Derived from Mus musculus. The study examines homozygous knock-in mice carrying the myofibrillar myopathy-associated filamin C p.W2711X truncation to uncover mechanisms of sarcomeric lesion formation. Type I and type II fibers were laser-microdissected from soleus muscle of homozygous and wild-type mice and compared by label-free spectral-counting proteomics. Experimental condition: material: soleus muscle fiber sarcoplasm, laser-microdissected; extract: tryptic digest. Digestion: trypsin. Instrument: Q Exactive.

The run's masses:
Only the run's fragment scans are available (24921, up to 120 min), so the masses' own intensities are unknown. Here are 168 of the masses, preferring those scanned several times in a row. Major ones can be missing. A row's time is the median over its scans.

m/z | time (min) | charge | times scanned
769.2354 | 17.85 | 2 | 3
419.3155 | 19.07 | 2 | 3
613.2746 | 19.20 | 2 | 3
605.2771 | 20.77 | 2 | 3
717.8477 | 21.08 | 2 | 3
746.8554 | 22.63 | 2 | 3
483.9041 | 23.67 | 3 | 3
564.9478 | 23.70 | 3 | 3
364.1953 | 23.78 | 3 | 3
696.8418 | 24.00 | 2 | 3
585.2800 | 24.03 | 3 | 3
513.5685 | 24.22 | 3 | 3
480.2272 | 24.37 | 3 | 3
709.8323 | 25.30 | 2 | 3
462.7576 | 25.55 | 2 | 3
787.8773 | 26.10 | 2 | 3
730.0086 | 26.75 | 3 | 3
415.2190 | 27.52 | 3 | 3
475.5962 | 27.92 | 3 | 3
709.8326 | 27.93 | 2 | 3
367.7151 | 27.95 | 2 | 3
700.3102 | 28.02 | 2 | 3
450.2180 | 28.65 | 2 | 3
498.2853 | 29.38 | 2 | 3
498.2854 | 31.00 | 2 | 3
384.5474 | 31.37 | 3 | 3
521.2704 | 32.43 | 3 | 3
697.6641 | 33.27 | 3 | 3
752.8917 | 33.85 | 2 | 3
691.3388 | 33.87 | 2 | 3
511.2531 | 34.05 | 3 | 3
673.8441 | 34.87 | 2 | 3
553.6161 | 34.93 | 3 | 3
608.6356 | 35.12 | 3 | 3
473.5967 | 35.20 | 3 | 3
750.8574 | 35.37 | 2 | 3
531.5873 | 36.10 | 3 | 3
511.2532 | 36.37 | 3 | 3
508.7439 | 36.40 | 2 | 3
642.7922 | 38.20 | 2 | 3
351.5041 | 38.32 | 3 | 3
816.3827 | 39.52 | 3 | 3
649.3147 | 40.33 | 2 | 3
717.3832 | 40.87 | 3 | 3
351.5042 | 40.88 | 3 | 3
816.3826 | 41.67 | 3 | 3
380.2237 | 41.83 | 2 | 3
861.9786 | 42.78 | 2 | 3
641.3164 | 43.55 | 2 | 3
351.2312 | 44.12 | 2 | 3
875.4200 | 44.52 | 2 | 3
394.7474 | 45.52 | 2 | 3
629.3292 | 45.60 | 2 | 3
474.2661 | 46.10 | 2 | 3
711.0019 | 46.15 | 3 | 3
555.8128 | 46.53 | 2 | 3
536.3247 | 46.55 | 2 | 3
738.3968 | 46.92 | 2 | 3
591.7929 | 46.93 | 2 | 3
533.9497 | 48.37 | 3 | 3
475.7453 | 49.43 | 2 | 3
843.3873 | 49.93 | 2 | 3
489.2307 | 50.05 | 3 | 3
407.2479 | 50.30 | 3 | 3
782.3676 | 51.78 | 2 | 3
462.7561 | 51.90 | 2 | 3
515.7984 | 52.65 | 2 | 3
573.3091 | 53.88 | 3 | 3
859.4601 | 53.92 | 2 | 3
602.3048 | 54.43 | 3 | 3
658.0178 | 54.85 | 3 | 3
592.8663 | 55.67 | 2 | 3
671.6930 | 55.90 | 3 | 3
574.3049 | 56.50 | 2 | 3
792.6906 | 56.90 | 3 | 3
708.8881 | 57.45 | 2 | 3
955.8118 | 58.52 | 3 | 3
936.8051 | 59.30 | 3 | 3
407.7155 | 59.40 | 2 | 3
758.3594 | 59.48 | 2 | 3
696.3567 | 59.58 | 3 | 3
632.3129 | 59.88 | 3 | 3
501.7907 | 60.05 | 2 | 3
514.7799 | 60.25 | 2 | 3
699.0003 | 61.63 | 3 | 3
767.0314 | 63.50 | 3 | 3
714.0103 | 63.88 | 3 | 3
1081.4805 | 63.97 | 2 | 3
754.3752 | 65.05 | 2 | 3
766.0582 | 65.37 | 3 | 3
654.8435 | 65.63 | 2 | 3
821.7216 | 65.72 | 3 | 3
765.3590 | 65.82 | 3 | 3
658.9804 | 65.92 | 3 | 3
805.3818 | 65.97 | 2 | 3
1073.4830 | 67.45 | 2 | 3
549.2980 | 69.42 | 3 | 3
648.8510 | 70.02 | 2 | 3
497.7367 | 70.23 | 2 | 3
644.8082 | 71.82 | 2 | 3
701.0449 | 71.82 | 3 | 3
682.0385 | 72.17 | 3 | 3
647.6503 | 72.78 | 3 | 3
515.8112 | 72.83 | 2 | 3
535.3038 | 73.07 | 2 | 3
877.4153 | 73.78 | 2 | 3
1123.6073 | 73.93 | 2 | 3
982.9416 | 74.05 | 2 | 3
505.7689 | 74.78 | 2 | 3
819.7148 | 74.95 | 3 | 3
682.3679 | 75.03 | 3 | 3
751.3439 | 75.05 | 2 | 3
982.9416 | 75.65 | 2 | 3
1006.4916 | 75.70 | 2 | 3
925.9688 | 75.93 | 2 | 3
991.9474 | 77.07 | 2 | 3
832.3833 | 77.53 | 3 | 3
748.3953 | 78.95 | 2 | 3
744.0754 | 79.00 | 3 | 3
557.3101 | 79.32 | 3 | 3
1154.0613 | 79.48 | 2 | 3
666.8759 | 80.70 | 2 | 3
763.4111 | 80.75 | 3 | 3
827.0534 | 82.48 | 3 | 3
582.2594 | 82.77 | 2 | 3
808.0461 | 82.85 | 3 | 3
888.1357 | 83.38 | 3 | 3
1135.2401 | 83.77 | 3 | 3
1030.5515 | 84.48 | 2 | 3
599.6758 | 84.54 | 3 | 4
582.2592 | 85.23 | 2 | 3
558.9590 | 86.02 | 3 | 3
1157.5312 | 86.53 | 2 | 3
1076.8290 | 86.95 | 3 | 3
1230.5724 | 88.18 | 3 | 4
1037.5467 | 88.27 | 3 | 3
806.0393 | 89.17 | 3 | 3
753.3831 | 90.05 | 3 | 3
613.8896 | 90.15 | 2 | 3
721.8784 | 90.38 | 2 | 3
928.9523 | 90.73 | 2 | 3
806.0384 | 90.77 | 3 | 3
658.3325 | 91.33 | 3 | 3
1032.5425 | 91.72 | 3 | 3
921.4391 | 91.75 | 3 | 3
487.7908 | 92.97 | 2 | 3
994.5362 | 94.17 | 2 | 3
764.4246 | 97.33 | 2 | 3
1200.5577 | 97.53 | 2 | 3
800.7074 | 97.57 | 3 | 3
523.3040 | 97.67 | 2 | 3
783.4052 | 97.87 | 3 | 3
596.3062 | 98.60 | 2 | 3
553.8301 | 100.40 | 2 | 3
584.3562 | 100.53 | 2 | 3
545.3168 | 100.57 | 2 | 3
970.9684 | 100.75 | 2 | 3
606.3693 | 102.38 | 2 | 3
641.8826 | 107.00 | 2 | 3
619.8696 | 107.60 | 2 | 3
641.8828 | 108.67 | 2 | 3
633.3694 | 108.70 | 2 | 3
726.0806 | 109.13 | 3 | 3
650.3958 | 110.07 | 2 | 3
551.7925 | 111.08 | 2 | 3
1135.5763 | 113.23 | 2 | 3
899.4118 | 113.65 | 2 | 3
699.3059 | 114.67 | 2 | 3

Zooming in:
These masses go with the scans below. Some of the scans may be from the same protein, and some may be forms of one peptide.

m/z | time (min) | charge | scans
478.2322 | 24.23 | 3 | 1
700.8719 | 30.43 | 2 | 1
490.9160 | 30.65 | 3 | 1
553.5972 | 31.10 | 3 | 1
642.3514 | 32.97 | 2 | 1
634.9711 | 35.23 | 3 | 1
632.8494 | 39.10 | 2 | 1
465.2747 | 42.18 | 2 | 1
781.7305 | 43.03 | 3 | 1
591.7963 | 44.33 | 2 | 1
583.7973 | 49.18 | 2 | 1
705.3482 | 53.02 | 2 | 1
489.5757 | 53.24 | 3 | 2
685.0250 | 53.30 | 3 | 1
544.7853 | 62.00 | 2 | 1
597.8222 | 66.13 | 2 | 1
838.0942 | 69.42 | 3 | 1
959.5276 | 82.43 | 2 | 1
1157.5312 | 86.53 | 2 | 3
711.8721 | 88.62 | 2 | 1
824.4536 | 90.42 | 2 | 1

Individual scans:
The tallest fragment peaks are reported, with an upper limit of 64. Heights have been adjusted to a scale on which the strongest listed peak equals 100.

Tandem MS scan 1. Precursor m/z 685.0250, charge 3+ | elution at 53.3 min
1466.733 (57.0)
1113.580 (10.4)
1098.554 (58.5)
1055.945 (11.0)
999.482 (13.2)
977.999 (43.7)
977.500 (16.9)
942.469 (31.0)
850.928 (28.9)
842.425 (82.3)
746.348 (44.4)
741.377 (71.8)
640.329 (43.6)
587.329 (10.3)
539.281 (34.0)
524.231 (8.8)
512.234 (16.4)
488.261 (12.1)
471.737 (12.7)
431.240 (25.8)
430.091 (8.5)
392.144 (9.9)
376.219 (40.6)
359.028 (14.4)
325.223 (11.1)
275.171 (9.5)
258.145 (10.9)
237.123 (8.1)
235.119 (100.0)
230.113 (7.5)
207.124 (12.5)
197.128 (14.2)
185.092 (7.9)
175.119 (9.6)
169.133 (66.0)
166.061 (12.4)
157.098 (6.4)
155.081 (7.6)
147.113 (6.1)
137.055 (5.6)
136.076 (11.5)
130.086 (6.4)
Interpreted peaks: none
Proposed sequence: no confident match

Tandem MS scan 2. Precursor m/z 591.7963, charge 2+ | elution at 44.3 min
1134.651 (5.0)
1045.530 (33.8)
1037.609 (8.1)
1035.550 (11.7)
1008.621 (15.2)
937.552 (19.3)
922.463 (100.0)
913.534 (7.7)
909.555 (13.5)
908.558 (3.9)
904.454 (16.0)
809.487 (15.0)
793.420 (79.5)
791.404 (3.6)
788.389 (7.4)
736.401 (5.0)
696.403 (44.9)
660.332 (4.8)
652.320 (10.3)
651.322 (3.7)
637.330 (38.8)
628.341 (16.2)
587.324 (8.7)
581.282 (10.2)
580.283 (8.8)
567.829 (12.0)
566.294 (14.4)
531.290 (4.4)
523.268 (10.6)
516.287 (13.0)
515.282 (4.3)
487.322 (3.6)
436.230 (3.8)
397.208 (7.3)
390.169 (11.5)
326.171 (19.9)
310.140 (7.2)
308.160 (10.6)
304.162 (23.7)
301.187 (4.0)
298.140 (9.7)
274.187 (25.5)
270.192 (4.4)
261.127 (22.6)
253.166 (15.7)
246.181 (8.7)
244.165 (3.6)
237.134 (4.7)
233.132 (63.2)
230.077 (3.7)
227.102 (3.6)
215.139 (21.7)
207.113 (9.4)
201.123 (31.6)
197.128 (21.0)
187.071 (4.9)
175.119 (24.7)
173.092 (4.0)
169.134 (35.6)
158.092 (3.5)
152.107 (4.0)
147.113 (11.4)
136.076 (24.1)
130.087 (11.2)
Interpreted peaks: 175.12 y1, 274.19 y2, 566.29 y4, 637.33 y5, 736.40 y6, 793.42 y7, 922.46 y8, 1035.55 y9, 261.13 b2, 390.17 b3, 158.09 y1-17, 904.45 y8-18, 197.13 b2-64, 326.17 b3-64, 233.13 a2, 187.07 int(EG), 136.08 immonium Y
Proposed sequence: M[+15.9949]IEGVAYEVR
Posterior probability: 99%

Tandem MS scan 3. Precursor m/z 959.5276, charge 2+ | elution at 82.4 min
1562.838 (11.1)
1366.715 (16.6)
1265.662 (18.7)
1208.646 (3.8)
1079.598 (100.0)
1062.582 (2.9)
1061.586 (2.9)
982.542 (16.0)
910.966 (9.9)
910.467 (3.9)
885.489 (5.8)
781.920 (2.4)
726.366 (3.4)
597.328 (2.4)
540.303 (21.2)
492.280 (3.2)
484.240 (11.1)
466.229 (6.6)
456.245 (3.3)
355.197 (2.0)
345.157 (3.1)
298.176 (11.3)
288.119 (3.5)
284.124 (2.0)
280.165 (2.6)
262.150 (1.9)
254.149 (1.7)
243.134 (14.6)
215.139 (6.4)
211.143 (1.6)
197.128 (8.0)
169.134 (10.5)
Interpreted peaks: 262.15 y2, 885.49 y7, 982.54 y8, 1079.60 y9, 540.30 y9^2, 1208.65 y10, 1265.66 y11, 1366.72 y12, 1562.84 y14, 781.92 y14^2, 243.13 b2, 1061.59 y9-18, 1062.58 y9-17, 215.14 a2, 169.13 int(PV-28), 197.13 int(PV), 211.14 int(IP), 254.15 int(PK[+27.9949]), 280.17 int(PVT-18), 284.12 int(GEP), 288.12 int(TGE), 298.18 int(PVT), 355.20 int(PVTG), 484.24 int(PVTGE)
Proposed sequence: LEIPVTGEPPPK[+27.9949]AIWSR
Posterior probability: 85%

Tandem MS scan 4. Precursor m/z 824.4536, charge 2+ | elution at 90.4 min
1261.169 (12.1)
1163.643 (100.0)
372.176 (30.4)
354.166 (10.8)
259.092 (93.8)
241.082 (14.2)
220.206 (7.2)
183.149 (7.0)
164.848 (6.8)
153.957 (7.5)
Interpreted peaks: 1163.64 y10, 259.09 b2, 372.18 b3, 241.08 b2-18, 354.17 b3-18
Proposed sequence: EELIPLQFYGTLPK
Posterior probability: 60%

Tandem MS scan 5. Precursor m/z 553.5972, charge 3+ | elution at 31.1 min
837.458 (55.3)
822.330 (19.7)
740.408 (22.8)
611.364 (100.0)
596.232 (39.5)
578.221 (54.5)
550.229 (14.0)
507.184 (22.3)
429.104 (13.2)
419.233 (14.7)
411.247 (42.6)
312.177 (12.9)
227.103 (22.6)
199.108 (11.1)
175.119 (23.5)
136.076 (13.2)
Interpreted peaks: 175.12 y1, 312.18 y2, 411.25 y3, 611.36 y5, 740.41 y6, 837.46 y7, 419.23 y7^2, 596.23 b5, 822.33 b7, 507.18 b4-18, 578.22 b5-18, 199.11 int(PE-28), 227.10 int(PE)
Proposed sequence: EEEHAPEPESIVHR
Posterior probability: 99%

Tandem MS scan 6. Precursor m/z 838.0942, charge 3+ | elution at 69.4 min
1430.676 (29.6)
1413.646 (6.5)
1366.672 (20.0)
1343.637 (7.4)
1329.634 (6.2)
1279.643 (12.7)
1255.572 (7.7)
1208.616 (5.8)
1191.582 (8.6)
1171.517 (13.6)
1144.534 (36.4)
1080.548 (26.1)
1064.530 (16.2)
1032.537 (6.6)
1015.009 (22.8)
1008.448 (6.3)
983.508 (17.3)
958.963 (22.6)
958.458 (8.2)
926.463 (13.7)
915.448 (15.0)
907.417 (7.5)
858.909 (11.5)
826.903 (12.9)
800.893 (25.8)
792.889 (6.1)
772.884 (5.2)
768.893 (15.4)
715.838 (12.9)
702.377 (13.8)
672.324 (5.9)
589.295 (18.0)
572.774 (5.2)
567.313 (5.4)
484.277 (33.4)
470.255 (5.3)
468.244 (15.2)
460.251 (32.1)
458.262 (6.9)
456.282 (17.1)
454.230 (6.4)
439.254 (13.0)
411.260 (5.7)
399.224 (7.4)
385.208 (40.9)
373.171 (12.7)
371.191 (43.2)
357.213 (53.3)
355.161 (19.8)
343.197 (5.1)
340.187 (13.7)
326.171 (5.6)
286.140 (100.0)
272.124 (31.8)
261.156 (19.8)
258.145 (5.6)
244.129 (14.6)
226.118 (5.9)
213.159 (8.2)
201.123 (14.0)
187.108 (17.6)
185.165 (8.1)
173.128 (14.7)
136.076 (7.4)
Interpreted peaks: 261.16 y2, 460.25 y4, 589.30 y5, 702.38 y6, 1144.53 y10, 572.77 y10^2, 1343.64 y12, 672.32 y12^2, 1430.68 y13, 715.84 y13^2, 800.89 y15^2, 958.46 y18^2, 1015.01 y19^2, 1064.53 y20^2, 286.14 b3, 385.21 b4, 484.28 b5, 244.13 y2-17, 1080.55 y10-64, 1255.57 y11-17, 1279.64 y12-64, 1366.67 y13-64, 1413.65 y13-17, 768.89 y15-64^2, 926.46 y18-64^2, 1032.54 y20-64^2, 1191.58 y23-17^2, 258.15 a3, 357.21 a4, 456.28 a5, 173.13 int(LS-28), 185.17 int(VL-28), 201.12 int(LS), 213.16 int(VL), 272.12 int(GDV), 371.19 int(GDVV), 373.17 int(SIDG), 399.22 int(IDGI)
Proposed sequence: IGDVVLSIDGISAQGM[+15.9949]THLEAQNK
Posterior probability: 99%

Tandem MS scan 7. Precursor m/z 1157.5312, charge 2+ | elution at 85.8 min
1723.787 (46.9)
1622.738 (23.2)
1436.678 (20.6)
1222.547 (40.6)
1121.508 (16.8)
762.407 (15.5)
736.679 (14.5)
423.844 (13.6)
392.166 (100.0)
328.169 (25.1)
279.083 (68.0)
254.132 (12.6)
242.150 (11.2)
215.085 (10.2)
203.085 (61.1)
Interpreted peaks: 762.41 y6, 1121.51 y9, 1222.55 y10, 1436.68 y12, 1622.74 y14, 1723.79 y15, 279.08 b2, 392.17 b3, 215.09 b2-64, 328.17 b3-64, 242.15 int(LQ)
Proposed sequence: M[+15.9949]MLQATGETITEDDIEELMK
Posterior probability: 55%
Alternatives: MM[+15.9949]LQATGETITEDDIEELMK - 35%
The site of the modification is ambiguous.

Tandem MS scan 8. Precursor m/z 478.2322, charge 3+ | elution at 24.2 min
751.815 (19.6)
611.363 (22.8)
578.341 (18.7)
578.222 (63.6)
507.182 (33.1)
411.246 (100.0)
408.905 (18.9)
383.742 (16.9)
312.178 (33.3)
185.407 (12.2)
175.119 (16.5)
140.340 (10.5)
Interpreted peaks: 175.12 y1, 312.18 y2, 411.25 y3, 611.36 y5, 507.18 b4-18, 578.22 b5-18
Proposed sequence: EEEHAPESIVHR
Posterior probability: 90%

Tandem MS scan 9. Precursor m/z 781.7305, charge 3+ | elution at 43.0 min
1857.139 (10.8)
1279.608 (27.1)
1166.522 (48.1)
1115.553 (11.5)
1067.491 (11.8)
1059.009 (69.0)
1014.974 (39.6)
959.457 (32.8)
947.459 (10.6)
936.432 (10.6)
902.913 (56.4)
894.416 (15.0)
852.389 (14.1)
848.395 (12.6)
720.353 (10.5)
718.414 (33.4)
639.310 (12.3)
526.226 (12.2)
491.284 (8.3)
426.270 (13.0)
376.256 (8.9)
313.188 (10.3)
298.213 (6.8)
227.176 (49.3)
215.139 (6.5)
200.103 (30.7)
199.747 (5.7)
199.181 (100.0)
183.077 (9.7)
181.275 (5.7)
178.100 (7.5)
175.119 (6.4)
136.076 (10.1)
Interpreted peaks: 376.26 y3, 491.28 y4, 720.35 y6, 936.43 y8, 1166.52 y10, 1279.61 y11, 852.39 y15^2, 902.91 y16^2, 959.46 y17^2, 1059.01 y19^2, 1115.55 y20^2, 227.18 b2, 298.21 b3, 426.27 b4, 1014.97 y18-17^2, 199.18 a2, 200.10 int(AQ), 215.14 int(IT), 313.19 int(LAQ)
Proposed sequence: ILAQITGTEHLTESENDN[+0.9840]TKK
Posterior probability: 95%

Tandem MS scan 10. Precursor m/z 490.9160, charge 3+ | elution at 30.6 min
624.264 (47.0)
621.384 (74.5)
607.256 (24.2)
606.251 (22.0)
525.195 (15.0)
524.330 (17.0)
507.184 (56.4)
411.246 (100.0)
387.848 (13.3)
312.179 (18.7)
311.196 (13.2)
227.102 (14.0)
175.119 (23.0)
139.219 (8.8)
Interpreted peaks: 175.12 y1, 312.18 y2, 411.25 y3, 524.33 y4, 621.38 y5, 311.20 y5^2, 525.20 b4, 624.26 b5, 507.18 b4-18, 606.25 b5-18, 227.10 int(PE)
Proposed sequence: EEEHVPEPIVHR
Posterior probability: 99%

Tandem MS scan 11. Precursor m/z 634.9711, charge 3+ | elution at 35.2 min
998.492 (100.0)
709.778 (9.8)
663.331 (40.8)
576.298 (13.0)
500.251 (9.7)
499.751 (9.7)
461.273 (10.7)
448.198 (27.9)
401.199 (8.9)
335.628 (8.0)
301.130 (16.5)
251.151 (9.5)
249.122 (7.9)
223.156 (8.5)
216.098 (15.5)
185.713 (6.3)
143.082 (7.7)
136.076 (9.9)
Interpreted peaks: 461.27 y4, 576.30 y5, 663.33 y6, 998.49 y9, 499.75 y9^2, 216.10 b2, 223.16 int(HI-28), 251.15 int(HI), 301.13 int(YH), 448.20 int(FYH), 136.08 immonium Y, 500.25 y9^2 iso1
Proposed sequence: NTEFYHIPTHSDASK[+27.9949]K
Posterior probability: 35%

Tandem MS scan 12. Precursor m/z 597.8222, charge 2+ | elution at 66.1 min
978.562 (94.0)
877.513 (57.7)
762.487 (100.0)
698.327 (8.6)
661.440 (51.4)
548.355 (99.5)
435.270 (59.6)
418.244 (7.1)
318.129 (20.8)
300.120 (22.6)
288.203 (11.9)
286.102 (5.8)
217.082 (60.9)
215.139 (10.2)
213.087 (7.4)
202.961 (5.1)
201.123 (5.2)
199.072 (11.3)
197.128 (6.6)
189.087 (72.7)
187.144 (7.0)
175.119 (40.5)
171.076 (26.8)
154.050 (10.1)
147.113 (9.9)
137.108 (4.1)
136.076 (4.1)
Interpreted peaks: 175.12 y1, 288.20 y2, 435.27 y3, 548.36 y4, 661.44 y5, 762.49 y6, 877.51 y7, 978.56 y8, 217.08 b2, 318.13 b3, 418.24 y3-17, 199.07 b2-18, 300.12 b3-18, 189.09 a2, 187.14 int(TI-28), 197.13 int(TI-18), 215.14 int(TI)
Proposed sequence: SETDTIIFIR
Posterior probability: 99%

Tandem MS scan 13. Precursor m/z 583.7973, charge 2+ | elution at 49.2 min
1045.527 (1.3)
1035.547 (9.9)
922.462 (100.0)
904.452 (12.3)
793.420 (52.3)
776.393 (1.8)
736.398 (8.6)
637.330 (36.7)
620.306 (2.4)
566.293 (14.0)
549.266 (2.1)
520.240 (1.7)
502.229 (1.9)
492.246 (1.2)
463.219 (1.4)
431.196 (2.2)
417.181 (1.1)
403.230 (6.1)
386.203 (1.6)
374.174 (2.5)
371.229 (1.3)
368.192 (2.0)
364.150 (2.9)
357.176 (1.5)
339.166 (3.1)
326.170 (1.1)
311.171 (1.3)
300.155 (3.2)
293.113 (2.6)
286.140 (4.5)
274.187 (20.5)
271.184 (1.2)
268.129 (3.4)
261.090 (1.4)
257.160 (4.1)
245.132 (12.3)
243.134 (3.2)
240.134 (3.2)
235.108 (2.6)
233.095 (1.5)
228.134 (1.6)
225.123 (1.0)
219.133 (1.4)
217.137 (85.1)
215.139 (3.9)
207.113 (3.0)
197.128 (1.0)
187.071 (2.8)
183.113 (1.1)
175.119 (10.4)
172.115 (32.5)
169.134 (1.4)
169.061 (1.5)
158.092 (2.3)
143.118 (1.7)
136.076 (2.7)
Against scan 2, the neutral mass is about 16.00 Da lighter. Recurring here: that scan's y1, y2, y4, y5, y6, y7, y8 and y9. Shifted by that mass: scan 2's b2 to 245.13, b3 to 374.17.
Interpreted peaks: 175.12 y1, 274.19 y2, 403.23 y3, 566.29 y4, 637.33 y5, 736.40 y6, 793.42 y7, 922.46 y8, 1035.55 y9, 245.13 b2, 374.17 b3, 431.20 b4, 158.09 y1-17, 257.16 y2-17, 386.20 y3-17, 549.27 y4-17, 620.31 y5-17, 776.39 y7-17, 904.45 y8-18, 217.14 a2, 169.06 int(EG-18), 187.07 int(EG), 207.11 int(AY-28), 215.14 int(IE-28), 225.12 int(IE-18), 228.13 int(GVA), 235.11 int(AY), 243.13 int(IE), 268.13 int(EGV-18), 286.14 int(EGV), 293.11 int(YE), 300.16 int(IEG), 357.18 int(EGVA), 364.15 int(AYE), 463.22 int(VAYE), 136.08 immonium Y
Proposed sequence: MIEGVAYEVR
Posterior probability: 99%

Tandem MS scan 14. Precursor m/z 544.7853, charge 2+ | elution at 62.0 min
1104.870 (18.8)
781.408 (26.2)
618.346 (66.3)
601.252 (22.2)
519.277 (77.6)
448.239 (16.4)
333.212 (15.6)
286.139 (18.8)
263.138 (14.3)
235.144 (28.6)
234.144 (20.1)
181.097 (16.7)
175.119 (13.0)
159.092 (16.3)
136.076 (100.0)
Interpreted peaks: 234.14 y2, 333.21 y3, 448.24 y4, 519.28 y5, 618.35 y6, 781.41 y7, 181.10 a2, 235.14 int(VY-28), 263.14 int(VY), 286.14 int(VAD), 136.08 immonium Y
Proposed sequence: [-17.0265]-QPVYVADVSK
Posterior probability: 99%

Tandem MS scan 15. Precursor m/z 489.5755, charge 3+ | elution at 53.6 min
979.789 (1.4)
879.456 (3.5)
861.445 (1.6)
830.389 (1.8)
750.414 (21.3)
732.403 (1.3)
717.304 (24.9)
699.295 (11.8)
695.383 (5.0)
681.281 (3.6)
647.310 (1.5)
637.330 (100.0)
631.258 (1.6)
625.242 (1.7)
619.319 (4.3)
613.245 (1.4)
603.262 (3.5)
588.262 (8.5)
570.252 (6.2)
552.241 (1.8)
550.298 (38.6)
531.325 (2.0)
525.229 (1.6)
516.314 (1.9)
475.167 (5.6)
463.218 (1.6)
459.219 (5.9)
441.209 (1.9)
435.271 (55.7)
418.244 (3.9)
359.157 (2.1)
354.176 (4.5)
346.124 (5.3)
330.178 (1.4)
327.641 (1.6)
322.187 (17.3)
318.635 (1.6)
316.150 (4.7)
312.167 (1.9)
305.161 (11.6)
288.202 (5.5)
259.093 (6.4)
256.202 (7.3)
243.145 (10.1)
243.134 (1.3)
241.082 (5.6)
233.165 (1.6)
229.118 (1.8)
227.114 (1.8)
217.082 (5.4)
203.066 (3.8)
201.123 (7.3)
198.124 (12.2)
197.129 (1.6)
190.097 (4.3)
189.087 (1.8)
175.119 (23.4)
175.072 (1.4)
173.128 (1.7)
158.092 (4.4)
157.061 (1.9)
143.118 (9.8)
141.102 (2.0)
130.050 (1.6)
Interpreted peaks: 175.12 y1, 322.19 y2, 435.27 y3, 550.30 y4, 637.33 y5, 750.41 y6, 879.46 y7, 243.15 b2, 330.18 b3, 459.22 b4, 588.26 b5, 717.30 b6, 359.16 b6^2, 830.39 b7, 158.09 y1-17, 305.16 y2-17, 418.24 y3-17, 619.32 y5-18, 732.40 y6-18, 861.45 y7-18, 312.17 b3-18, 441.21 b4-18, 570.25 b5-18, 699.30 b6-18, 173.13 int(LS-28), 175.07 int(SD-28), 189.09 int(SE-28), 201.12 int(LS), 203.07 int(SD), 217.08 int(SE), 229.12 int(DL), 241.08 int(EE-18), 243.13 int(EL), 259.09 int(EE), 316.15 int(LSD), 346.12 int(SEE), 463.22 int(SDLF), 475.17 int(SEEE)
Proposed sequence: [+57.0215]-GKSEEELSDLFR
Posterior probability: 75%

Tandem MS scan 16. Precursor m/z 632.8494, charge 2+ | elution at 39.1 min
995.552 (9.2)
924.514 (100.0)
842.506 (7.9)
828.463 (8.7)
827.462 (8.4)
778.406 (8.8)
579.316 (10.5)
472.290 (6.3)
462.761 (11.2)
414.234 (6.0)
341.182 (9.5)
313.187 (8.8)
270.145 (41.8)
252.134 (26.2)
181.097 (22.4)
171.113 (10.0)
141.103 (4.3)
Interpreted peaks: 827.46 y9, 414.23 y9^2, 924.51 y10, 462.76 y10^2, 995.55 y11, 270.15 b3, 341.18 b4, 181.10 b2-18, 252.13 b3-18, 171.11 a2, 313.19 a4, 579.32 int(PPLAEA), 828.46 y9 iso1
Proposed sequence: PTAAPPLAEAGAAK
Posterior probability: 35%

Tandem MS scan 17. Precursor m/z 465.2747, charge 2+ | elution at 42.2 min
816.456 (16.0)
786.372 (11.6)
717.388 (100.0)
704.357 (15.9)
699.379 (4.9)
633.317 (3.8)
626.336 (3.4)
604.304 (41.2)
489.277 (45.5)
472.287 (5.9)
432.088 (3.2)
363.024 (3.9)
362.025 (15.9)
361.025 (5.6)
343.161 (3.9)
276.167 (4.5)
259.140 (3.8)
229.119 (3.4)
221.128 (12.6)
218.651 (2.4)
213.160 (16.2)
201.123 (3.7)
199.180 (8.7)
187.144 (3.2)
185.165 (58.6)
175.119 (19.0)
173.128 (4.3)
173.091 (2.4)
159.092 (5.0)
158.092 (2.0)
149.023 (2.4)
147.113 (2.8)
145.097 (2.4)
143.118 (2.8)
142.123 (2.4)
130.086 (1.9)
Interpreted peaks: 175.12 y1, 276.17 y2, 489.28 y5, 604.30 y6, 717.39 y7, 816.46 y8, 213.16 b2, 158.09 y1-17, 259.14 y2-17, 699.38 y7-18, 185.17 a2, 201.12 int(IN[+0.9840]-28), 229.12 int(IN[+0.9840])
Proposed sequence: IVIN[+0.9840]VGGTR
Posterior probability: 99%

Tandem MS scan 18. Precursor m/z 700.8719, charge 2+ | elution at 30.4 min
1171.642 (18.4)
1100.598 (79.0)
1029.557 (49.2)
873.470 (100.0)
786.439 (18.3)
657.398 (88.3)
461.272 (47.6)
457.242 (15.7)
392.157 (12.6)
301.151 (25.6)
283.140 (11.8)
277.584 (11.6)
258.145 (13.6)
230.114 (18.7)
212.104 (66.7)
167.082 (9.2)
Interpreted peaks: 461.27 y4, 657.40 y6, 786.44 y7, 873.47 y8, 1029.56 y9, 1100.60 y10, 1171.64 y11, 230.11 b3, 301.15 b4, 258.15 y2-17, 212.10 b3-18, 283.14 b4-18
Proposed sequence: ASAAAK[+27.9949]SEPVSVQK
Posterior probability: 90%

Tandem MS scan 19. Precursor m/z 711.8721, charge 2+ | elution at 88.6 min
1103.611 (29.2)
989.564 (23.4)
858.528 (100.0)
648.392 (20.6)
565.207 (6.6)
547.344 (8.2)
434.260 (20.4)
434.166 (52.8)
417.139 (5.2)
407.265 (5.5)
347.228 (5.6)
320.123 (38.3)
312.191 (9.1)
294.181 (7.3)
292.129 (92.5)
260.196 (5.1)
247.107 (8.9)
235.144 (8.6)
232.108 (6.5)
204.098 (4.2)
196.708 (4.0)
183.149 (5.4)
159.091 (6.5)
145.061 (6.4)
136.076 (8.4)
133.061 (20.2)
Interpreted peaks: 260.20 y2, 347.23 y3, 434.26 y4, 547.34 y5, 648.39 y6, 858.53 y8, 989.56 y9, 1103.61 y10, 320.12 b2, 434.17 b3, 565.21 b4, 417.14 b3-17, 145.06 a1, 292.13 a2, 294.18 int(PLT-18), 312.19 int(PLT)
Proposed sequence: [+57.0215]-DFNMPLTISSLK
Posterior probability: 65%
Alternatives: D[+57.0215]FNMPLTISSLK - 5%
The site of the modification is ambiguous.

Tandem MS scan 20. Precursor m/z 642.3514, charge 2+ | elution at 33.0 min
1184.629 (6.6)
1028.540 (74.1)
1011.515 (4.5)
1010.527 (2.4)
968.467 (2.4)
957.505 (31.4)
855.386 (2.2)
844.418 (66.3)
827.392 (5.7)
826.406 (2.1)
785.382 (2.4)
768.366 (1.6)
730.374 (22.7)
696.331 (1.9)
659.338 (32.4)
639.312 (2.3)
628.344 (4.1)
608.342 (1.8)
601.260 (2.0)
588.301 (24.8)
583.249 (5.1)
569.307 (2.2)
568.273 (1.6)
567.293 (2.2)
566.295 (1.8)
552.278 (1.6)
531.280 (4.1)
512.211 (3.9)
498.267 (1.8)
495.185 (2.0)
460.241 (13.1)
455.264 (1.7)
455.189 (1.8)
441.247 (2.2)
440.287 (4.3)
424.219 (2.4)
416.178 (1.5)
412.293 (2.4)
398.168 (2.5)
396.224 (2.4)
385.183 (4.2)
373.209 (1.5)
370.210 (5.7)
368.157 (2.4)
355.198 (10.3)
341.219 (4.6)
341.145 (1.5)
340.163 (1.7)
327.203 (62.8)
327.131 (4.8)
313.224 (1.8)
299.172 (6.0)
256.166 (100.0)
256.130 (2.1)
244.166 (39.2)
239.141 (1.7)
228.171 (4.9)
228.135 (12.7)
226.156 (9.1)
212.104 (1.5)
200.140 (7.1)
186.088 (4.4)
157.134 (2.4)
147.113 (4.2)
Interpreted peaks: 147.11 y1, 244.17 y2, 373.21 y3, 460.24 y4, 531.28 y5, 588.30 y6, 659.34 y7, 730.37 y8, 844.42 y9, 957.51 y10, 1028.54 y11, 1184.63 y12, 256.17 b2, 327.20 b3, 440.29 b4, 226.16 y2-18, 355.20 y3-18, 826.41 y9-18, 827.39 y9-17, 1010.53 y11-18, 1011.52 y11-17, 239.14 b2-17, 608.34 b6-17, 228.17 a2, 412.29 a4, 186.09 int(NA), 200.14 int(K[+27.9949]A-28), 228.14 int(K[+27.9949]A), 299.17 int(AIN), 341.22 int(K[+27.9949]AI), 370.21 int(AINA), 455.26 int(K[+27.9949]AIN)
Proposed sequence: VK[+27.9949]AINAAGASEPK
Posterior probability: 90%

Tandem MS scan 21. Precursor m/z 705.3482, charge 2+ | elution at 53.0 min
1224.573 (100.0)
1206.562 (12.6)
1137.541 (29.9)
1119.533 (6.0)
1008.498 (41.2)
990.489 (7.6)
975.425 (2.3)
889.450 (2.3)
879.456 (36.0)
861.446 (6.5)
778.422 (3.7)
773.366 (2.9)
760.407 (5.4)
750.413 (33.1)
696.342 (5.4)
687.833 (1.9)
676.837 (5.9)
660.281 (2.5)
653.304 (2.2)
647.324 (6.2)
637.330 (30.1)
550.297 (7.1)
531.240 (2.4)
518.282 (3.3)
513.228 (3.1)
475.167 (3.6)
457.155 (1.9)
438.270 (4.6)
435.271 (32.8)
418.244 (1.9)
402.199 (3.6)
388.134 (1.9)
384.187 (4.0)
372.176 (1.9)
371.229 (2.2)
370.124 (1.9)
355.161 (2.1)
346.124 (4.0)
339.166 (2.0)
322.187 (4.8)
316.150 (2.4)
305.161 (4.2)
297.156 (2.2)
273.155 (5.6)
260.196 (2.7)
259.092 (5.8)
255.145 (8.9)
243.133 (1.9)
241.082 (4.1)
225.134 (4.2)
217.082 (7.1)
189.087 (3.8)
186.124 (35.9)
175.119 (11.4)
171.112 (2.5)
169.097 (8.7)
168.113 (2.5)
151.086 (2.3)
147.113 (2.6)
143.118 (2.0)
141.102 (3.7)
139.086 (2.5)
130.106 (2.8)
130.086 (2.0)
Interpreted peaks: 175.12 y1, 322.19 y2, 435.27 y3, 550.30 y4, 637.33 y5, 750.41 y6, 879.46 y7, 1008.50 y8, 1137.54 y9, 1224.57 y10, 676.84 y11^2, 186.12 b2, 273.16 b3, 402.20 b4, 531.24 b5, 660.28 b6, 773.37 b7, 975.43 b9, 305.16 y2-17, 418.24 y3-17, 861.45 y7-18, 990.49 y8-18, 1119.53 y9-18, 1206.56 y10-18, 168.11 b2-18, 169.10 b2-17, 255.15 b3-18, 384.19 b4-18, 513.23 b5-18, 696.34 prec-18^2, 189.09 int(SE-28), 217.08 int(SE), 241.08 int(EE-18), 243.13 int(EL), 259.09 int(EE), 316.15 int(LSD), 346.12 int(SEE), 370.12 int(EEE-18), 372.18 int(EEL), 388.13 int(EEE), 475.17 int(SEEE)
Proposed sequence: GKSEEELSDLFR
Posterior probability: 99%

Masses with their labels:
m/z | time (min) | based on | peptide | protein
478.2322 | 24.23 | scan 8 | EEEHAPESIVHR | Cmya5
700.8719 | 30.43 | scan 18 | ASAAAK[+27.9949]SEPVSVQK | Pdlim5 (or a close relative)
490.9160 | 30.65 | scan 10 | EEEHVPEPIVHR | a variant or close relative of Cmya5
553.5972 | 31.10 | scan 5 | EEEHAPEPESIVHR | Cmya5
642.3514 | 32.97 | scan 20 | VK[+27.9949]AINAAGASEPK | Mybpc1
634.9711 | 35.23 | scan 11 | NTEFYHIPTHSDASK[+27.9949]K (only a guess) | Pdlim5 (or a close relative), if the peptide is right
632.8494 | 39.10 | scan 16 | PTAAPPLAEAGAAK (only a guess) | -
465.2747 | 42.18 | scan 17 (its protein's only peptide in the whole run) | IVIN[+0.9840]VGGTR | Kcnc1 (rests on one peptide)
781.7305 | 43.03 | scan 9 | ILAQITGTEHLTESENDN[+0.9840]TKK | Pdlim5 (or a close relative)
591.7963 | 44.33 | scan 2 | M[+15.9949]IEGVAYEVR | Mybpc1
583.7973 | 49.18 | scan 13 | MIEGVAYEVR | Mybpc1
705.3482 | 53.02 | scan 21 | GKSEEELSDLFR | Tnnc1
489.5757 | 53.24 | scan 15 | [+57.0215]-GKSEEELSDLFR (uncertain) | Tnnc1, if the peptide is right
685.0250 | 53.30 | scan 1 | unknown | -
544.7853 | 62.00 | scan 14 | [-17.0265]-QPVYVADVSK | Ndufa9
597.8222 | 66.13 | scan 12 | SETDTIIFIR | Mybpc1
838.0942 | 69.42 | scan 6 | IGDVVLSIDGISAQGM[+15.9949]THLEAQNK | Pdlim5 (or a close relative)
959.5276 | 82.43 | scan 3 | LEIPVTGEPPPK[+27.9949]AIWSR | Mybpc1
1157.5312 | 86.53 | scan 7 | M[+15.9949]MLQATGETITEDDIEELMK (site uncertain) | Tnnc1
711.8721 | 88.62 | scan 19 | [+57.0215]-DFNMPLTISSLK (uncertain) | Pdlim5 (or a close relative), if the peptide is right
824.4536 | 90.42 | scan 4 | EELIPLQFYGTLPK (uncertain) | Cmya5, if the peptide is right

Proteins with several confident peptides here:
- Scans 2, 3, 12, 13 and 20: 4 peptides of Myosin-binding protein C, slow-type (Mybpc1, Q6P6L5). These scans cover residues 546-562, 685-694, 793-805 and 873-882 of its 1124 residues.
- Scans 5, 8 and 10: 3 peptides of Cardiomyopathy-associated protein 5 (Cmya5, Q70KF4) or of its close relatives. Scan 4 may belong here too.
- Scans 6, 9 and 18: 3 peptides of Isoform 2 of PDZ and LIM domain protein 5 (Pdlim5, Q8CI51-2). These scans cover residues 46-69, 84-97 and 285-305 of its 337 residues. Each could also come from a close relative. Scans 11 and 19 may belong here too.
- Scans 7 and 21: 2 peptides of Troponin C, slow skeletal and cardiac muscles (Tnnc1, P19123). These scans cover residues 91-102 and 119-138 of its 161 residues. Scan 15 may belong here too.